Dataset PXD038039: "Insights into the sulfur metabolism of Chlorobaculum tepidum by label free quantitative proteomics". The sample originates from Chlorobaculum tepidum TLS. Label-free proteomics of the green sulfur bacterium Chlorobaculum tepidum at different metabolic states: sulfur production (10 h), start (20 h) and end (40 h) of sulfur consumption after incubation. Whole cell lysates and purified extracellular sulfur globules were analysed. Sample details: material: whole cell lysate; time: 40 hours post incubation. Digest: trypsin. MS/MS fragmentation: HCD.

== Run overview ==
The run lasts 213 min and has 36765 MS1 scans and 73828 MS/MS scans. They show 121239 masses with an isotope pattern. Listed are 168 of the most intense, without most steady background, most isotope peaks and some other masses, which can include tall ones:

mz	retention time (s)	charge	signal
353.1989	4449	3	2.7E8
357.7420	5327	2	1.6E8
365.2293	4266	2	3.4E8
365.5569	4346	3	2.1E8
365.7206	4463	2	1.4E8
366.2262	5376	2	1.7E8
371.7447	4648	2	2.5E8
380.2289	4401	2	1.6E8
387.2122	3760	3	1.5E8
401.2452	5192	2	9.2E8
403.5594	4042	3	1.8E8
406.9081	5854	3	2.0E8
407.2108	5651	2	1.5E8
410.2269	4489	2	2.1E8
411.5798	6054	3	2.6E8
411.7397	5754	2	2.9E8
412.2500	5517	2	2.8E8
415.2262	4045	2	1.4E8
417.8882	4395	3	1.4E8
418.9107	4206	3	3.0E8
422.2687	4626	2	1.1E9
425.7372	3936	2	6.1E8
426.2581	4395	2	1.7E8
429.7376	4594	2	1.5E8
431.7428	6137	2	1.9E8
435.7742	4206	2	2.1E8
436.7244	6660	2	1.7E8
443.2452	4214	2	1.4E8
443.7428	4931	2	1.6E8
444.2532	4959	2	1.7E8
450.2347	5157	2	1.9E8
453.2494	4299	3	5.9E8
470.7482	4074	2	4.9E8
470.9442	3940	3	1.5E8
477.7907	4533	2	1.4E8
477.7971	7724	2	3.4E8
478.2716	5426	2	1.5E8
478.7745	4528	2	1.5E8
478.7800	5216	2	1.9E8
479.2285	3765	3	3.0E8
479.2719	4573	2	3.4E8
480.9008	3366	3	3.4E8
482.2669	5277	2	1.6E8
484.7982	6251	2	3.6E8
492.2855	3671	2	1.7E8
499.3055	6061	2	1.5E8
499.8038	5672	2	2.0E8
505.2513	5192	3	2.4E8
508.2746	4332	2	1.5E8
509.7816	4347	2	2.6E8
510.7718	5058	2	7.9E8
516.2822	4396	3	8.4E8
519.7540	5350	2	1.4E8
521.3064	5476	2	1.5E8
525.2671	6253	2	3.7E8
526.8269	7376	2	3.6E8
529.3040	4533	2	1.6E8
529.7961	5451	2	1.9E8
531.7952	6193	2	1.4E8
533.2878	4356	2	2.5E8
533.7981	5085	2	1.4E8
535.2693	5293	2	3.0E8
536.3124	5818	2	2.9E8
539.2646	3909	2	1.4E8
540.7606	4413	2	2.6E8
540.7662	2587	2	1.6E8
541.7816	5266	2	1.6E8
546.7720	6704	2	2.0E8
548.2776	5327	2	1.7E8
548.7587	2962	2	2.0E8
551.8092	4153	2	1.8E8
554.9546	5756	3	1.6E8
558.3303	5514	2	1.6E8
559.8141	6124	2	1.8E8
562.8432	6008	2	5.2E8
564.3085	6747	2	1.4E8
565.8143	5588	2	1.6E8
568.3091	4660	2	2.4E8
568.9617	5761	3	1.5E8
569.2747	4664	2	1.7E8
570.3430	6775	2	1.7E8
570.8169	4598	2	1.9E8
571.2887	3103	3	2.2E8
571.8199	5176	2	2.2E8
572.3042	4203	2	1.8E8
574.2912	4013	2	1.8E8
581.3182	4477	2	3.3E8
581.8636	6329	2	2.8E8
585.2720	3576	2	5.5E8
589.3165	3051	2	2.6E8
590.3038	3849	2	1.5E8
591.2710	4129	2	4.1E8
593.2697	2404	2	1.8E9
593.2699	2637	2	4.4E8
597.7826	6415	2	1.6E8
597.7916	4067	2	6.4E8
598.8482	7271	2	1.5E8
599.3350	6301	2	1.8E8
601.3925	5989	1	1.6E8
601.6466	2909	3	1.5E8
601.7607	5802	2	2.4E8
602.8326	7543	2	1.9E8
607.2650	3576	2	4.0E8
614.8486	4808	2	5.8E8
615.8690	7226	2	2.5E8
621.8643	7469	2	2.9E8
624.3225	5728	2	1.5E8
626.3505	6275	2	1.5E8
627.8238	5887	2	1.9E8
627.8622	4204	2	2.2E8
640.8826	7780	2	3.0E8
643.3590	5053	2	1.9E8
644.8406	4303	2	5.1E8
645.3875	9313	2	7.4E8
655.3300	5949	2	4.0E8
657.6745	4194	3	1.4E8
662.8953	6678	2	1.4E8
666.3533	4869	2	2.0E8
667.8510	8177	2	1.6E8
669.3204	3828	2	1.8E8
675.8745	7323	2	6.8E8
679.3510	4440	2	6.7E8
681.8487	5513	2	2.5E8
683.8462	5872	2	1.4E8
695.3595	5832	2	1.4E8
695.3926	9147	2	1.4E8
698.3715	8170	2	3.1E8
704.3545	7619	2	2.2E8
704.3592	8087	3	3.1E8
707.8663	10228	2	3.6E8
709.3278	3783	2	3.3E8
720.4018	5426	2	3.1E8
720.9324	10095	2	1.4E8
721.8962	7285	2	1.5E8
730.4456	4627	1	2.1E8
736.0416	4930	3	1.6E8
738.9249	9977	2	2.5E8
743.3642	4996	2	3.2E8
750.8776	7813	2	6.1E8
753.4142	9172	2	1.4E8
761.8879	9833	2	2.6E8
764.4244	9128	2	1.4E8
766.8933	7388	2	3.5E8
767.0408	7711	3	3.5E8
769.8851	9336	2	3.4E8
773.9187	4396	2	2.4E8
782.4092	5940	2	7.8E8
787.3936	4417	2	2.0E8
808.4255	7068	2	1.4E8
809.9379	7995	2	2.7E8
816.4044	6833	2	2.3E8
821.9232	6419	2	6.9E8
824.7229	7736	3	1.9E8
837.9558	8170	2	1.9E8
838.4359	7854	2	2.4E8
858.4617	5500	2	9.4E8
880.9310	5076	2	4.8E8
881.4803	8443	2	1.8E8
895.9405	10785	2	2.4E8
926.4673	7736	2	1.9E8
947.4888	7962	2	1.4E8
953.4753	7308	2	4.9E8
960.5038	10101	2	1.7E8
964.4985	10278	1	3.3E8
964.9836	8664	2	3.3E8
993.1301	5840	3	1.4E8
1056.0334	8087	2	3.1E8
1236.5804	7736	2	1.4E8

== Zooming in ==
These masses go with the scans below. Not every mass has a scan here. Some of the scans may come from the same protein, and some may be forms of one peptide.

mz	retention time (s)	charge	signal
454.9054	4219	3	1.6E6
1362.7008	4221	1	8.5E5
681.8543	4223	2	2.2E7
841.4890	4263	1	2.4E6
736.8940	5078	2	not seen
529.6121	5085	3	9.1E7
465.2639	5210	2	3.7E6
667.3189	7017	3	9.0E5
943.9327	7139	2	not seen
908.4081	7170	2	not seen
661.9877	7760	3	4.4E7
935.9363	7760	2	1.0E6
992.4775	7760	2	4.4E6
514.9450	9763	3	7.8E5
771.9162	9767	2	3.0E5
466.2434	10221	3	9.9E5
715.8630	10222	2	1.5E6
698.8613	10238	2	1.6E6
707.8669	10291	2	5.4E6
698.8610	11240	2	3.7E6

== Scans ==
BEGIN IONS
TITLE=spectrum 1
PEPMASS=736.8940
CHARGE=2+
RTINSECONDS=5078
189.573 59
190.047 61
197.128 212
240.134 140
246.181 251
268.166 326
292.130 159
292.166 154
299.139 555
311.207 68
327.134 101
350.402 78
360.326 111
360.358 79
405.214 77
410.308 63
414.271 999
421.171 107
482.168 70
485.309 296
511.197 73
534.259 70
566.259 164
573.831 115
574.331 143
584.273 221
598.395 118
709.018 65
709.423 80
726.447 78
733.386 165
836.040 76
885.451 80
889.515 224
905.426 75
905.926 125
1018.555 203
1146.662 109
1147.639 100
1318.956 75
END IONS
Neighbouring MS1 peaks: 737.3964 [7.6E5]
Fragment annotation:
246.181 → y(2)
414.271 → y(4)
485.309 → y(5)
598.395 → y(6)
726.447 → y(7)
889.515 → y(8)
1018.555 → y(9)
1146.662 → y(10)
573.831 → y(10)^2
327.134 → b(2)
584.273 → b(4)
709.423 → y(7)-NH3
566.259 → b(4)-H2O
299.139 → a(2)
240.134 → internal-APA
268.166 → internal-PAV
292.130 → internal-YQ
292.166 → internal-YK
405.214 → internal-YQI
421.171 → internal-EYQ
534.259 → internal-EYQI
574.331 → y(10)^2 13C
Rank 1: YYKEYQIAPAVK
Assignment confidence: very high

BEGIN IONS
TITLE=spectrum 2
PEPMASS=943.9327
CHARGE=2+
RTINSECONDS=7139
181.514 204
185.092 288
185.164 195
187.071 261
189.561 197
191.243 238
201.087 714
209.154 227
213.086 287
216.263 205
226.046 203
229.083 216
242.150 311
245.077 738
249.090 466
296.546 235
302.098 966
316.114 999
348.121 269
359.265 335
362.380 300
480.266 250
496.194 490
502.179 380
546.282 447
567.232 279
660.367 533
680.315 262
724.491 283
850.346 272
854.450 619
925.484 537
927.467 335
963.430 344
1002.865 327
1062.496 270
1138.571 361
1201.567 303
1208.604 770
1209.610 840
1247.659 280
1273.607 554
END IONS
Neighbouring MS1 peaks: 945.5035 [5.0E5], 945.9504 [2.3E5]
Fragment annotation:
359.265 → y(3)
660.367 → y(5)
854.450 → y(7)
925.484 → y(8)
1201.567 → y(10)
201.087 → b(2)
316.114 → b(3)
502.179 → b(5)
1208.604 → y(11)-CH4SO
242.150 → internal-GIA
302.098 → internal-DEG
348.121 → internal-AM(+15.99)E
496.194 → internal-GHWD
1209.610 → y(11)-CH4SO 13C
Rank 1: AEDEGIAM(+15.99)EAGHWDLVK
Assignment confidence: very high

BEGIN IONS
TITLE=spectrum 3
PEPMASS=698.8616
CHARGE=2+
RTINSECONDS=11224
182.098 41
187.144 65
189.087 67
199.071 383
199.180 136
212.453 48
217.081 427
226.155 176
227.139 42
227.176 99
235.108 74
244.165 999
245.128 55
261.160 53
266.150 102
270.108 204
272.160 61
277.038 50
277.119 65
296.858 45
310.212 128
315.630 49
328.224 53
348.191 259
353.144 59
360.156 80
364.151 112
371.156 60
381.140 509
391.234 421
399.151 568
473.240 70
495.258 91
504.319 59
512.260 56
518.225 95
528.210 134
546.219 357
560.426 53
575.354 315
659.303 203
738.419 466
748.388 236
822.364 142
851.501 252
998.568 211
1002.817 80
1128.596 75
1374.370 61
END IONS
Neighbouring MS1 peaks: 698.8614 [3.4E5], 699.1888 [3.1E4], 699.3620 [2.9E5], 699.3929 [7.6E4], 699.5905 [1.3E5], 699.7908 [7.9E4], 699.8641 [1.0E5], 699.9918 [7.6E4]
Fragment annotation:
244.165 → y(2)
391.234 → y(3)
504.319 → y(4)
575.354 → y(5)
738.419 → y(6)
851.501 → y(7)
998.568 → y(8)
270.108 → b(3)
399.151 → b(4)
546.219 → b(5)
659.303 → b(6)
822.364 → b(7)
226.155 → y(2)-H2O
227.139 → y(2)-NH3
381.140 → b(4)-H2O
528.210 → b(5)-H2O
371.156 → a(4)
518.225 → a(5)
189.087 → internal-SE-CO
199.071 → internal-SE-H2O
217.081 → internal-SE
235.108 → internal-YA
245.128 → internal-FP
261.160 → internal-FL
277.119 → internal-EF
348.191 → internal-LYA
364.151 → internal-SEF
495.258 → internal-FLYA
Rank 1: (-18.01)-EASEFLYALFPK
Assignment confidence: moderate

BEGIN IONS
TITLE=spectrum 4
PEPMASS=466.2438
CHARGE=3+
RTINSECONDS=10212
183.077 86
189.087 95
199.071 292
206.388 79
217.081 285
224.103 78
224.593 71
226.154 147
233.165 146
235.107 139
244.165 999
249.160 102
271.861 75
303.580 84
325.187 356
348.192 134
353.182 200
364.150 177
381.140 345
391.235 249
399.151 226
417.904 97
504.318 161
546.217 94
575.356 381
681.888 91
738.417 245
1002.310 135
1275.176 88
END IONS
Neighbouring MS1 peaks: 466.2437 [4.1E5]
Fragment annotation:
244.165 → y(2)
391.235 → y(3)
504.318 → y(4)
575.356 → y(5)
738.417 → y(6)
183.077 → b(2)
399.151 → b(4)
546.217 → b(5)
226.154 → y(2)-H2O
381.140 → b(4)-H2O
189.087 → internal-SE-CO
199.071 → internal-SE-H2O
217.081 → internal-SE
235.107 → internal-YA
348.192 → internal-LYA
364.150 → internal-SEF
Rank 1: (-18.01)-EASEFLYALFPK
Assignment confidence: moderate

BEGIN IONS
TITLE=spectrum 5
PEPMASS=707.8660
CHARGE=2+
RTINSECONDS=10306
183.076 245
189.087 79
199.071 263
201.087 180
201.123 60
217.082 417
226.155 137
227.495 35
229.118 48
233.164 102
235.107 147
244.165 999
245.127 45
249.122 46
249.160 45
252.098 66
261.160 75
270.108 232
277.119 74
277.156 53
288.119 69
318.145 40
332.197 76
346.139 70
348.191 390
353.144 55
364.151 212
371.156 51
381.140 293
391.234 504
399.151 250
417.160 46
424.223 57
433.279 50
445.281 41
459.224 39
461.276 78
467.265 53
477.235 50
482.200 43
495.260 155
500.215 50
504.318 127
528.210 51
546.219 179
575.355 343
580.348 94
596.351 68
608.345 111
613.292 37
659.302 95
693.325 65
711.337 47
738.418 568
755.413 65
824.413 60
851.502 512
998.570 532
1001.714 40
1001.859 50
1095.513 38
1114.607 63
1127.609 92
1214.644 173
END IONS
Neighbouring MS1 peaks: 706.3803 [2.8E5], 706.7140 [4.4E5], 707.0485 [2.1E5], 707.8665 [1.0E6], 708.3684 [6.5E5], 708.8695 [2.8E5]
Fragment annotation:
244.165 → y(2)
391.234 → y(3)
504.318 → y(4)
575.355 → y(5)
738.418 → y(6)
851.502 → y(7)
998.570 → y(8)
1127.609 → y(9)
1214.644 → y(10)
201.087 → b(2)
288.119 → b(3)
417.160 → b(4)
226.155 → y(2)-H2O
183.076 → b(2)-H2O
270.108 → b(3)-H2O
399.151 → b(4)-H2O
546.219 → b(5)-H2O
659.302 → b(6)-H2O
189.087 → internal-SE-CO
199.071 → internal-SE-H2O
217.082 → internal-SE
233.164 → internal-FL-CO
235.107 → internal-YA
245.127 → internal-FP
249.122 → internal-EF-CO
249.160 → internal-LY-CO
261.160 → internal-FL
277.119 → internal-EF
277.156 → internal-LY
332.197 → internal-ALF
346.139 → internal-SEF-H2O
348.191 → internal-LYA
364.151 → internal-SEF
424.223 → internal-FLY
461.276 → internal-LYAL
477.235 → internal-SEFL
495.260 → internal-FLYA
Rank 1: EASEFLYALFPK
Assignment confidence: very high

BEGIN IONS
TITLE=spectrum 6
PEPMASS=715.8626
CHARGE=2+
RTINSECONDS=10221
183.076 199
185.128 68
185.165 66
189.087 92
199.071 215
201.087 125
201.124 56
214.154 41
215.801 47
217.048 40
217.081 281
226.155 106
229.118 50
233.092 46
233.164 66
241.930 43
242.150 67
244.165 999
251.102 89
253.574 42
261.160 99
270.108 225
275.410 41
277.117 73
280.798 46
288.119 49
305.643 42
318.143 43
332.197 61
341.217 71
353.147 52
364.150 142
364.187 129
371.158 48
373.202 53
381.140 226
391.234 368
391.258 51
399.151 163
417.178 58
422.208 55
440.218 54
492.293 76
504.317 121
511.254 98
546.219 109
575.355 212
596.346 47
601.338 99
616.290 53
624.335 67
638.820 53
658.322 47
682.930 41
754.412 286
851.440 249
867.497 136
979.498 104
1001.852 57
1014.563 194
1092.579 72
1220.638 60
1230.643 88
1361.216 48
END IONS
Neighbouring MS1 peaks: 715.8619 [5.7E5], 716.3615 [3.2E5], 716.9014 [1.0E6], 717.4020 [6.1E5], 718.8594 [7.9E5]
Fragment annotation: -
Rank 1: unknown

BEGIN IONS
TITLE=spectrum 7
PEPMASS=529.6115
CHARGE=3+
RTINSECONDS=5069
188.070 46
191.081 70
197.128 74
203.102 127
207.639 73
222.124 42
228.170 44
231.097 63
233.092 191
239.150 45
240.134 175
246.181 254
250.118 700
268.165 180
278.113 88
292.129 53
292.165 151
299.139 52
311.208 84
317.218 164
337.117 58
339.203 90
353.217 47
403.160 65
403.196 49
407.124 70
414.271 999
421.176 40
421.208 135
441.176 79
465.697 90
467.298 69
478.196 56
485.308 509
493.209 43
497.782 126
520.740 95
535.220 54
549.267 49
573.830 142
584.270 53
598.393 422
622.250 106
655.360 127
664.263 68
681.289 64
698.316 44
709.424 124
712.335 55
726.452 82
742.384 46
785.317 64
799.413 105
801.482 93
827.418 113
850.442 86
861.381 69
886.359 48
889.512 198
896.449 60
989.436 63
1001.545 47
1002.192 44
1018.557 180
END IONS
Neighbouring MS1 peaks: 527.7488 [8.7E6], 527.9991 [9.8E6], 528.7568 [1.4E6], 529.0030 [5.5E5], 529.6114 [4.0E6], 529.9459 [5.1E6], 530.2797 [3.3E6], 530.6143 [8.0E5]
Against scan 1, this peptide measures about 114.04 Da heavier. The peaks in common include that scan's y(2), y(4), y(5), y(6), y(7), y(8), y(9) and y(10)^2. Moved by the same mass: scan 1's b(2) to 441.176 (b(3) here), b(4) to 698.316 (b(5) here).
Fragment annotation:
246.181 → y(2)
317.218 → y(3)
414.271 → y(4)
207.639 → y(4)^2
485.308 → y(5)
598.393 → y(6)
726.452 → y(7)
889.512 → y(8)
1018.557 → y(9)
573.830 → y(10)^2
655.360 → y(11)^2
278.113 → b(2)
441.176 → b(3)
698.316 → b(5)
861.381 → b(6)
989.436 → b(7)
228.170 → y(2)-H2O
709.424 → y(7)-NH3
681.289 → b(5)-NH3
250.118 → a(2)
240.134 → internal-APA
268.165 → internal-PAV
292.129 → internal-YQ
292.165 → internal-YK
339.203 → internal-APAV
353.217 → internal-IAPA
403.196 → internal-YKE-H2O
421.208 → internal-YKE
549.267 → internal-KEYQ
584.270 → internal-YYKE
Rank 1: NYYKEYQIAPAVK
Assignment confidence: very high

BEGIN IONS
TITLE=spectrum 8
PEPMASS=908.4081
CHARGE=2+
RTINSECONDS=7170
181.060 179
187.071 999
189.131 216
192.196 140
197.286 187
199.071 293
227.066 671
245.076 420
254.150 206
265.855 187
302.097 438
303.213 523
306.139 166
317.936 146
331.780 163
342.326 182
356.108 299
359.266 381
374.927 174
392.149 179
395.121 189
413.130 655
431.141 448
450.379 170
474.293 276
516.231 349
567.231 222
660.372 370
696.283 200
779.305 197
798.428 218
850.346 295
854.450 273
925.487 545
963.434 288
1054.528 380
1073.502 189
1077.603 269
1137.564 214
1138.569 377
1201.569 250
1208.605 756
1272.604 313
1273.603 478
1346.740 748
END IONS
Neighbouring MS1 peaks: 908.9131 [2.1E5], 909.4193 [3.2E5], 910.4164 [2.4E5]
Relative to scan 2, the neutral mass is about 71.05 Da lighter. Shared peaks include that scan's y(3), y(5), y(7), y(8) and y(10). Moved by the same mass: that scan's b(5) to 431.141 (b(4) here).
Fragment annotation:
359.266 → y(3)
474.293 → y(4)
660.372 → y(5)
854.450 → y(7)
925.487 → y(8)
1054.528 → y(9)
1201.569 → y(10)
1272.604 → y(11)
245.076 → b(2)
431.141 → b(4)
1137.564 → y(10)-CH4SO
1208.605 → y(11)-CH4SO
227.066 → b(2)-H2O
356.108 → b(3)-H2O
413.130 → b(4)-H2O
302.097 → internal-DEG
1273.603 → y(11) 13C
Rank 1: EDEGIAM(+15.99)EAGHWDLVK
Assignment confidence: high

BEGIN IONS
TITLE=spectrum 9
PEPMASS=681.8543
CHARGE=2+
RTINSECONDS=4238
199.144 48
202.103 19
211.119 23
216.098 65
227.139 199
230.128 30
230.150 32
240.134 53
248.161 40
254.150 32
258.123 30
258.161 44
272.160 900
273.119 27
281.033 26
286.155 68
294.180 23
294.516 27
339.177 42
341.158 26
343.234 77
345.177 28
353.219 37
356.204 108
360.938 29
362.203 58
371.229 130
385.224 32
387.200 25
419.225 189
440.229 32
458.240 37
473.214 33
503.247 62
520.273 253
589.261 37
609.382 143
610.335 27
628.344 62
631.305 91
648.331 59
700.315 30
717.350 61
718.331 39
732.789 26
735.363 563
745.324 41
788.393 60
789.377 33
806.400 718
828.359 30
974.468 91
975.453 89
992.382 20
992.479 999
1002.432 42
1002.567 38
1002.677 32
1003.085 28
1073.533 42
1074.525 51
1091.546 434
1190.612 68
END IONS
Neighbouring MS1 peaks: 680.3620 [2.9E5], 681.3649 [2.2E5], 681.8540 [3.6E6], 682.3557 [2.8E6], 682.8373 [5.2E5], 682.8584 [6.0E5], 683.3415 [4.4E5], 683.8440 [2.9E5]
Fragment annotation:
248.161 → y(2)
362.203 → y(3)
419.225 → y(4)
520.273 → y(5)
648.331 → y(6)
735.363 → y(7)
806.400 → y(8)
992.479 → y(9)
1091.546 → y(10)
1190.612 → y(11)
272.160 → b(3)
371.229 → b(4)
628.344 → b(6)
230.150 → y(2)-H2O
345.177 → y(3)-NH3
503.247 → y(5)-NH3
631.305 → y(6)-NH3
717.350 → y(7)-H2O
718.331 → y(7)-NH3
788.393 → y(8)-H2O
789.377 → y(8)-NH3
974.468 → y(9)-H2O
975.453 → y(9)-NH3
1073.533 → y(10)-H2O
1074.525 → y(10)-NH3
254.150 → b(3)-H2O
353.219 → b(4)-H2O
610.335 → b(6)-H2O
343.234 → a(4)
199.144 → internal-VV
216.098 → internal-SQ
230.128 → internal-WA-CO
258.123 → internal-WA
258.161 → internal-VW-CO
273.119 → internal-TGN
286.155 → internal-VW
385.224 → internal-VVW
473.214 → internal-WASQ
Rank 1: TAVVWASQTGNTK
Assignment confidence: very high

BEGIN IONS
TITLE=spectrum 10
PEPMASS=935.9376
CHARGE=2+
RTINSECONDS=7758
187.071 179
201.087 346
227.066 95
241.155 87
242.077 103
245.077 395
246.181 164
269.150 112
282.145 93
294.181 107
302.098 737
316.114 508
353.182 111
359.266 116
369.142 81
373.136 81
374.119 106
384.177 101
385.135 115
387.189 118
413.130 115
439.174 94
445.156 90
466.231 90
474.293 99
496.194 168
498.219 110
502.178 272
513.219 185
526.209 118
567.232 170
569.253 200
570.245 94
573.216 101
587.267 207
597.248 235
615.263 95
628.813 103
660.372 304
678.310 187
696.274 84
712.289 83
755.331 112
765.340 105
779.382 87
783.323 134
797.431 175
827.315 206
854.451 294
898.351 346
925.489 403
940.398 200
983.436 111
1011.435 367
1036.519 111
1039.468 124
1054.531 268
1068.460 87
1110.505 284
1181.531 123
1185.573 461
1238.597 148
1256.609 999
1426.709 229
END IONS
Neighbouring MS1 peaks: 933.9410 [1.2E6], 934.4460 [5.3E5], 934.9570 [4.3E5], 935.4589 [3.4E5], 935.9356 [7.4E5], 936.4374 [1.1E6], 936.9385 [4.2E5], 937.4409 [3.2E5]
Relative to scan 2, this peptide measures about 15.99 Da lighter. The peaks in common include that scan's b(2), b(3), b(5), y(3), y(5), y(7) and y(8). Moved by the same mass: that scan's y(10) to 1185.573.
Fragment annotation:
246.181 → y(2)
359.266 → y(3)
474.293 → y(4)
660.372 → y(5)
797.431 → y(6)
854.451 → y(7)
925.489 → y(8)
1054.531 → y(9)
1185.573 → y(10)
1256.609 → y(11)
628.813 → y(11)^2
1426.709 → y(13)
201.087 → b(2)
316.114 → b(3)
445.156 → b(4)
502.178 → b(5)
615.263 → b(6)
1036.519 → y(9)-H2O
1238.597 → y(11)-H2O
597.248 → b(6)-H2O
587.267 → a(6)
187.071 → internal-EG
227.066 → internal-ED-H2O
245.077 → internal-ED
302.098 → internal-DEG
374.119 → internal-EDE
439.174 → internal-HWD
496.194 → internal-GHWD
Rank 1: AEDEGIAMEAGHWDLVK
Assignment confidence: very high

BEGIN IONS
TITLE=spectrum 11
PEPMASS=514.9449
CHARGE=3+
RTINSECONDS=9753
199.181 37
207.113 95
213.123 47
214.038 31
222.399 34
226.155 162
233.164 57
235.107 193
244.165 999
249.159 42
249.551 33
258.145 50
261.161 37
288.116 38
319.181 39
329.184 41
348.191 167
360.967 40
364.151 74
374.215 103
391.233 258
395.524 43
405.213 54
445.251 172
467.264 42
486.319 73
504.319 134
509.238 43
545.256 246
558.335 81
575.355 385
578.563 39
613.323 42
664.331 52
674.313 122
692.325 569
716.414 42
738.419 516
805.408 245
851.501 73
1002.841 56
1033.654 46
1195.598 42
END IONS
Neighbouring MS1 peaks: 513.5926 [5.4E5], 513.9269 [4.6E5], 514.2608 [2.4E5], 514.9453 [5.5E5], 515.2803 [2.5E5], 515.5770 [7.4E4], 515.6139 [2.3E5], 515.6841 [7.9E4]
Relative to scan 5, the neutral mass is about 128.10 Da heavier. Recurring here: scan 5's y(2), y(3), y(4), y(5), y(6) and y(7). Shifted by that mass: that scan's b(2) to 329.184 (b(3) here), b(4) to 545.256 (b(5) here).
Fragment annotation:
244.165 → y(2)
391.233 → y(3)
504.319 → y(4)
575.355 → y(5)
738.419 → y(6)
851.501 → y(7)
258.145 → b(2)
329.184 → b(3)
545.256 → b(5)
692.325 → b(6)
805.408 → b(7)
226.155 → y(2)-H2O
674.313 → b(6)-H2O
664.331 → a(6)
207.113 → internal-YA-CO
233.164 → internal-FL-CO
235.107 → internal-YA
261.161 → internal-FL
288.116 → internal-EAS
348.191 → internal-LYA
364.151 → internal-SEF
Rank 1: KEASEFLYALFPK
Assignment confidence: very high

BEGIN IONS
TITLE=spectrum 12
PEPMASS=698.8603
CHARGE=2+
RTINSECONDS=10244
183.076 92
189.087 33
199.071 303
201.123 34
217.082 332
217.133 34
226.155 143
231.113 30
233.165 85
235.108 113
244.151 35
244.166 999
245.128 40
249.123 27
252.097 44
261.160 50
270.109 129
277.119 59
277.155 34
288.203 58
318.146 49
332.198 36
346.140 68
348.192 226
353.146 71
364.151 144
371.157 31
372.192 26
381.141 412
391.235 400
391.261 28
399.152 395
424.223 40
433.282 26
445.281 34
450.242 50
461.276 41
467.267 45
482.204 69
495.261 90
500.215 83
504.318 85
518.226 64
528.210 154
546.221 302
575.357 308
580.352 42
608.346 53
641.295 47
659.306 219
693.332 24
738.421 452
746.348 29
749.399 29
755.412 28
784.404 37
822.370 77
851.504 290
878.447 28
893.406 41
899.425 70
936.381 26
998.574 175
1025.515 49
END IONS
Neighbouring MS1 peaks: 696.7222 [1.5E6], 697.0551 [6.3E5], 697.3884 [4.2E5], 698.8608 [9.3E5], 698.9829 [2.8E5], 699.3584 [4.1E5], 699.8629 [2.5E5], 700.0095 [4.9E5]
Compared with scan 5, the neutral mass is about 18.01 Da lighter. Shared peaks include scan 5's y(2), y(3), y(4), y(5), y(6), y(7) and y(8). Moved by the same mass: scan 5's b(2) to 183.076, b(3) to 270.109, b(4) to 399.152.
Fragment annotation:
244.166 → y(2)
391.235 → y(3)
504.318 → y(4)
575.357 → y(5)
738.421 → y(6)
851.504 → y(7)
998.574 → y(8)
183.076 → b(2)
270.109 → b(3)
399.152 → b(4)
546.221 → b(5)
659.306 → b(6)
822.370 → b(7)
893.406 → b(8)
226.155 → y(2)-H2O
252.097 → b(3)-H2O
381.141 → b(4)-H2O
528.210 → b(5)-H2O
641.295 → b(6)-H2O
371.157 → a(4)
518.226 → a(5)
189.087 → internal-SE-CO
199.071 → internal-SE-H2O
217.082 → internal-SE
217.133 → internal-FP-CO
233.165 → internal-FL-CO
235.108 → internal-YA
245.128 → internal-FP
249.123 → internal-EF-CO
261.160 → internal-FL
277.119 → internal-EF
277.155 → internal-LY
332.198 → internal-ALF
346.140 → internal-SEF-H2O
348.192 → internal-LYA
364.151 → internal-SEF
424.223 → internal-FLY
461.276 → internal-LYAL
495.261 → internal-FLYA
Rank 1: (-18.01)-EASEFLYALFPK
Assignment confidence: moderate

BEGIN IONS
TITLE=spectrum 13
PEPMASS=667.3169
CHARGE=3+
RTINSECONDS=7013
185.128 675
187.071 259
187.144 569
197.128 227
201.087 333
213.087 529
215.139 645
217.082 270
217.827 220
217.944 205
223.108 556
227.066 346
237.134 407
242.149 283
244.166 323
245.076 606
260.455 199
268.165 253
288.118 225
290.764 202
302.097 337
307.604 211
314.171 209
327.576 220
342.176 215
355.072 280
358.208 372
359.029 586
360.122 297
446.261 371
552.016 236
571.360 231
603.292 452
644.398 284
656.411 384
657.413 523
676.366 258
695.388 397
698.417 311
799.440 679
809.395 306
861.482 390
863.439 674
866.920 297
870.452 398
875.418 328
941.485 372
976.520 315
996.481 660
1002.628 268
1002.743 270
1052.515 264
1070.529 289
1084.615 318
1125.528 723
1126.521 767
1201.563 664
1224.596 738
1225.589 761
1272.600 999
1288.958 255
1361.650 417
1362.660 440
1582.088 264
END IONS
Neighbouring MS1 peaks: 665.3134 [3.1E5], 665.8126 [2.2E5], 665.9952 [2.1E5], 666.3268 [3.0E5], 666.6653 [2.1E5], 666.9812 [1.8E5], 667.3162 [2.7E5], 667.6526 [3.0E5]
Fragment annotation:
676.366 → y(5)
870.452 → y(7)
941.485 → y(8)
1070.529 → y(9)
1201.563 → y(10)
1272.600 → y(11)
185.128 → b(2)
314.171 → b(3)
1052.515 → y(9)-H2O
Rank 1: IAEDEGIAMEAGHW(+15.99)DLVK
Assignment confidence: very low

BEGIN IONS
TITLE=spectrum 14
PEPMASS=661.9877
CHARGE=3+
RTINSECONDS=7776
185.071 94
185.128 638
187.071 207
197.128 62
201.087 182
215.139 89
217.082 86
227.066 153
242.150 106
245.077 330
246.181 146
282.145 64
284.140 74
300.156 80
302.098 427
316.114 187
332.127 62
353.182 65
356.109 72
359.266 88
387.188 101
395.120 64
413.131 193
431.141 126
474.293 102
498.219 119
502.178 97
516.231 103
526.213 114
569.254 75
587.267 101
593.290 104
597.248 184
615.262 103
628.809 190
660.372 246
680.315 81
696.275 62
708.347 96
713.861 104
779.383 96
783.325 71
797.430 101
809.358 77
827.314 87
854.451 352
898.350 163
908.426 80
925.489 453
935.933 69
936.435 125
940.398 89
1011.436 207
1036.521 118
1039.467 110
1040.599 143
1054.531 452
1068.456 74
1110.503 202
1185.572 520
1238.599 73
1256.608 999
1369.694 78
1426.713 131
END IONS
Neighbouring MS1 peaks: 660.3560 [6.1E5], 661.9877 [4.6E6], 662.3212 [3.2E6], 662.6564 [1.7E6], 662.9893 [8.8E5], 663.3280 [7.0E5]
Compared with scan 10, the neutral mass is about 113.08 Da heavier. The two peak together, so the shorter may have broken off the longer in the ion source. The peaks in common include scan 10's y(6), y(7), y(8), y(9), y(10), y(11), y(11)^2 and y(13). Moved by the same mass: that scan's b(5) to 615.262 (b(6) here).
Fragment annotation:
246.181 → y(2)
359.266 → y(3)
474.293 → y(4)
660.372 → y(5)
797.430 → y(6)
854.451 → y(7)
925.489 → y(8)
1054.531 → y(9)
1185.572 → y(10)
593.290 → y(10)^2
1256.608 → y(11)
628.809 → y(11)^2
1369.694 → y(12)
1426.713 → y(13)
713.861 → y(13)^2
935.933 → y(17)^2
185.128 → b(2)
615.262 → b(6)
1036.521 → y(9)-H2O
1238.599 → y(11)-H2O
597.248 → b(6)-H2O
587.267 → a(6)
187.071 → internal-EG
201.087 → internal-AE
217.082 → internal-ED-CO
227.066 → internal-ED-H2O
242.150 → internal-GIA
245.077 → internal-ED
282.145 → internal-EGI-H2O
300.156 → internal-EGI
302.098 → internal-DEG
316.114 → internal-AED
332.127 → internal-AME
431.141 → internal-EDEG
936.435 → y(17)^2 13C
Rank 1: IAEDEGIAMEAGHWDLVK
Assignment confidence: very high

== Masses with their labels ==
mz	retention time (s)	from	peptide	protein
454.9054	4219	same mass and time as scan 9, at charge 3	TAVVWASQTGNTK	fld
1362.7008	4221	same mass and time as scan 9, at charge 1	TAVVWASQTGNTK	fld
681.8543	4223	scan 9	TAVVWASQTGNTK	fld
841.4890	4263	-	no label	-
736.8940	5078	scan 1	YYKEYQIAPAVK	dsrC-1
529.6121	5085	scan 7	NYYKEYQIAPAVK	dsrC-1
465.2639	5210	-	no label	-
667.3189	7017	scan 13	IAEDEGIAMEAGHW(+15.99)DLVK (only a guess)	dsrC-1, if the peptide is right
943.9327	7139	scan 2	AEDEGIAM(+15.99)EAGHWDLVK	dsrC-1
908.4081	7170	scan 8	EDEGIAM(+15.99)EAGHWDLVK	dsrC-1
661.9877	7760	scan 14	IAEDEGIAMEAGHWDLVK	dsrC-1
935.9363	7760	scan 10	AEDEGIAMEAGHWDLVK	dsrC-1
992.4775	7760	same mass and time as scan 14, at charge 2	IAEDEGIAMEAGHWDLVK	dsrC-1
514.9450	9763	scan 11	KEASEFLYALFPK	dsrC-1
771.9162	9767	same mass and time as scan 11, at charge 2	KEASEFLYALFPK	dsrC-1
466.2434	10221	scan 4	(-18.01)-EASEFLYALFPK (uncertain)	dsrC-1, if the peptide is right
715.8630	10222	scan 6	no label	-
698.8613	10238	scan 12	(-18.01)-EASEFLYALFPK (uncertain)	dsrC-1, if the peptide is right
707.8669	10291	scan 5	EASEFLYALFPK	dsrC-1
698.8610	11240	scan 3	(-18.01)-EASEFLYALFPK (uncertain)	dsrC-1, if the peptide is right

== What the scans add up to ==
- Scans 1, 2, 5, 7, 8, 10, 11 and 14: 7 peptides of Sulfite reductase, dissimilatory-type, gamma subunit (dsrC-1, Q8K5F4). These scans cover residues 32-49, 53-65 and 80-92 of its 111 residues. Scans 3, 4, 12 and 13 may belong here too.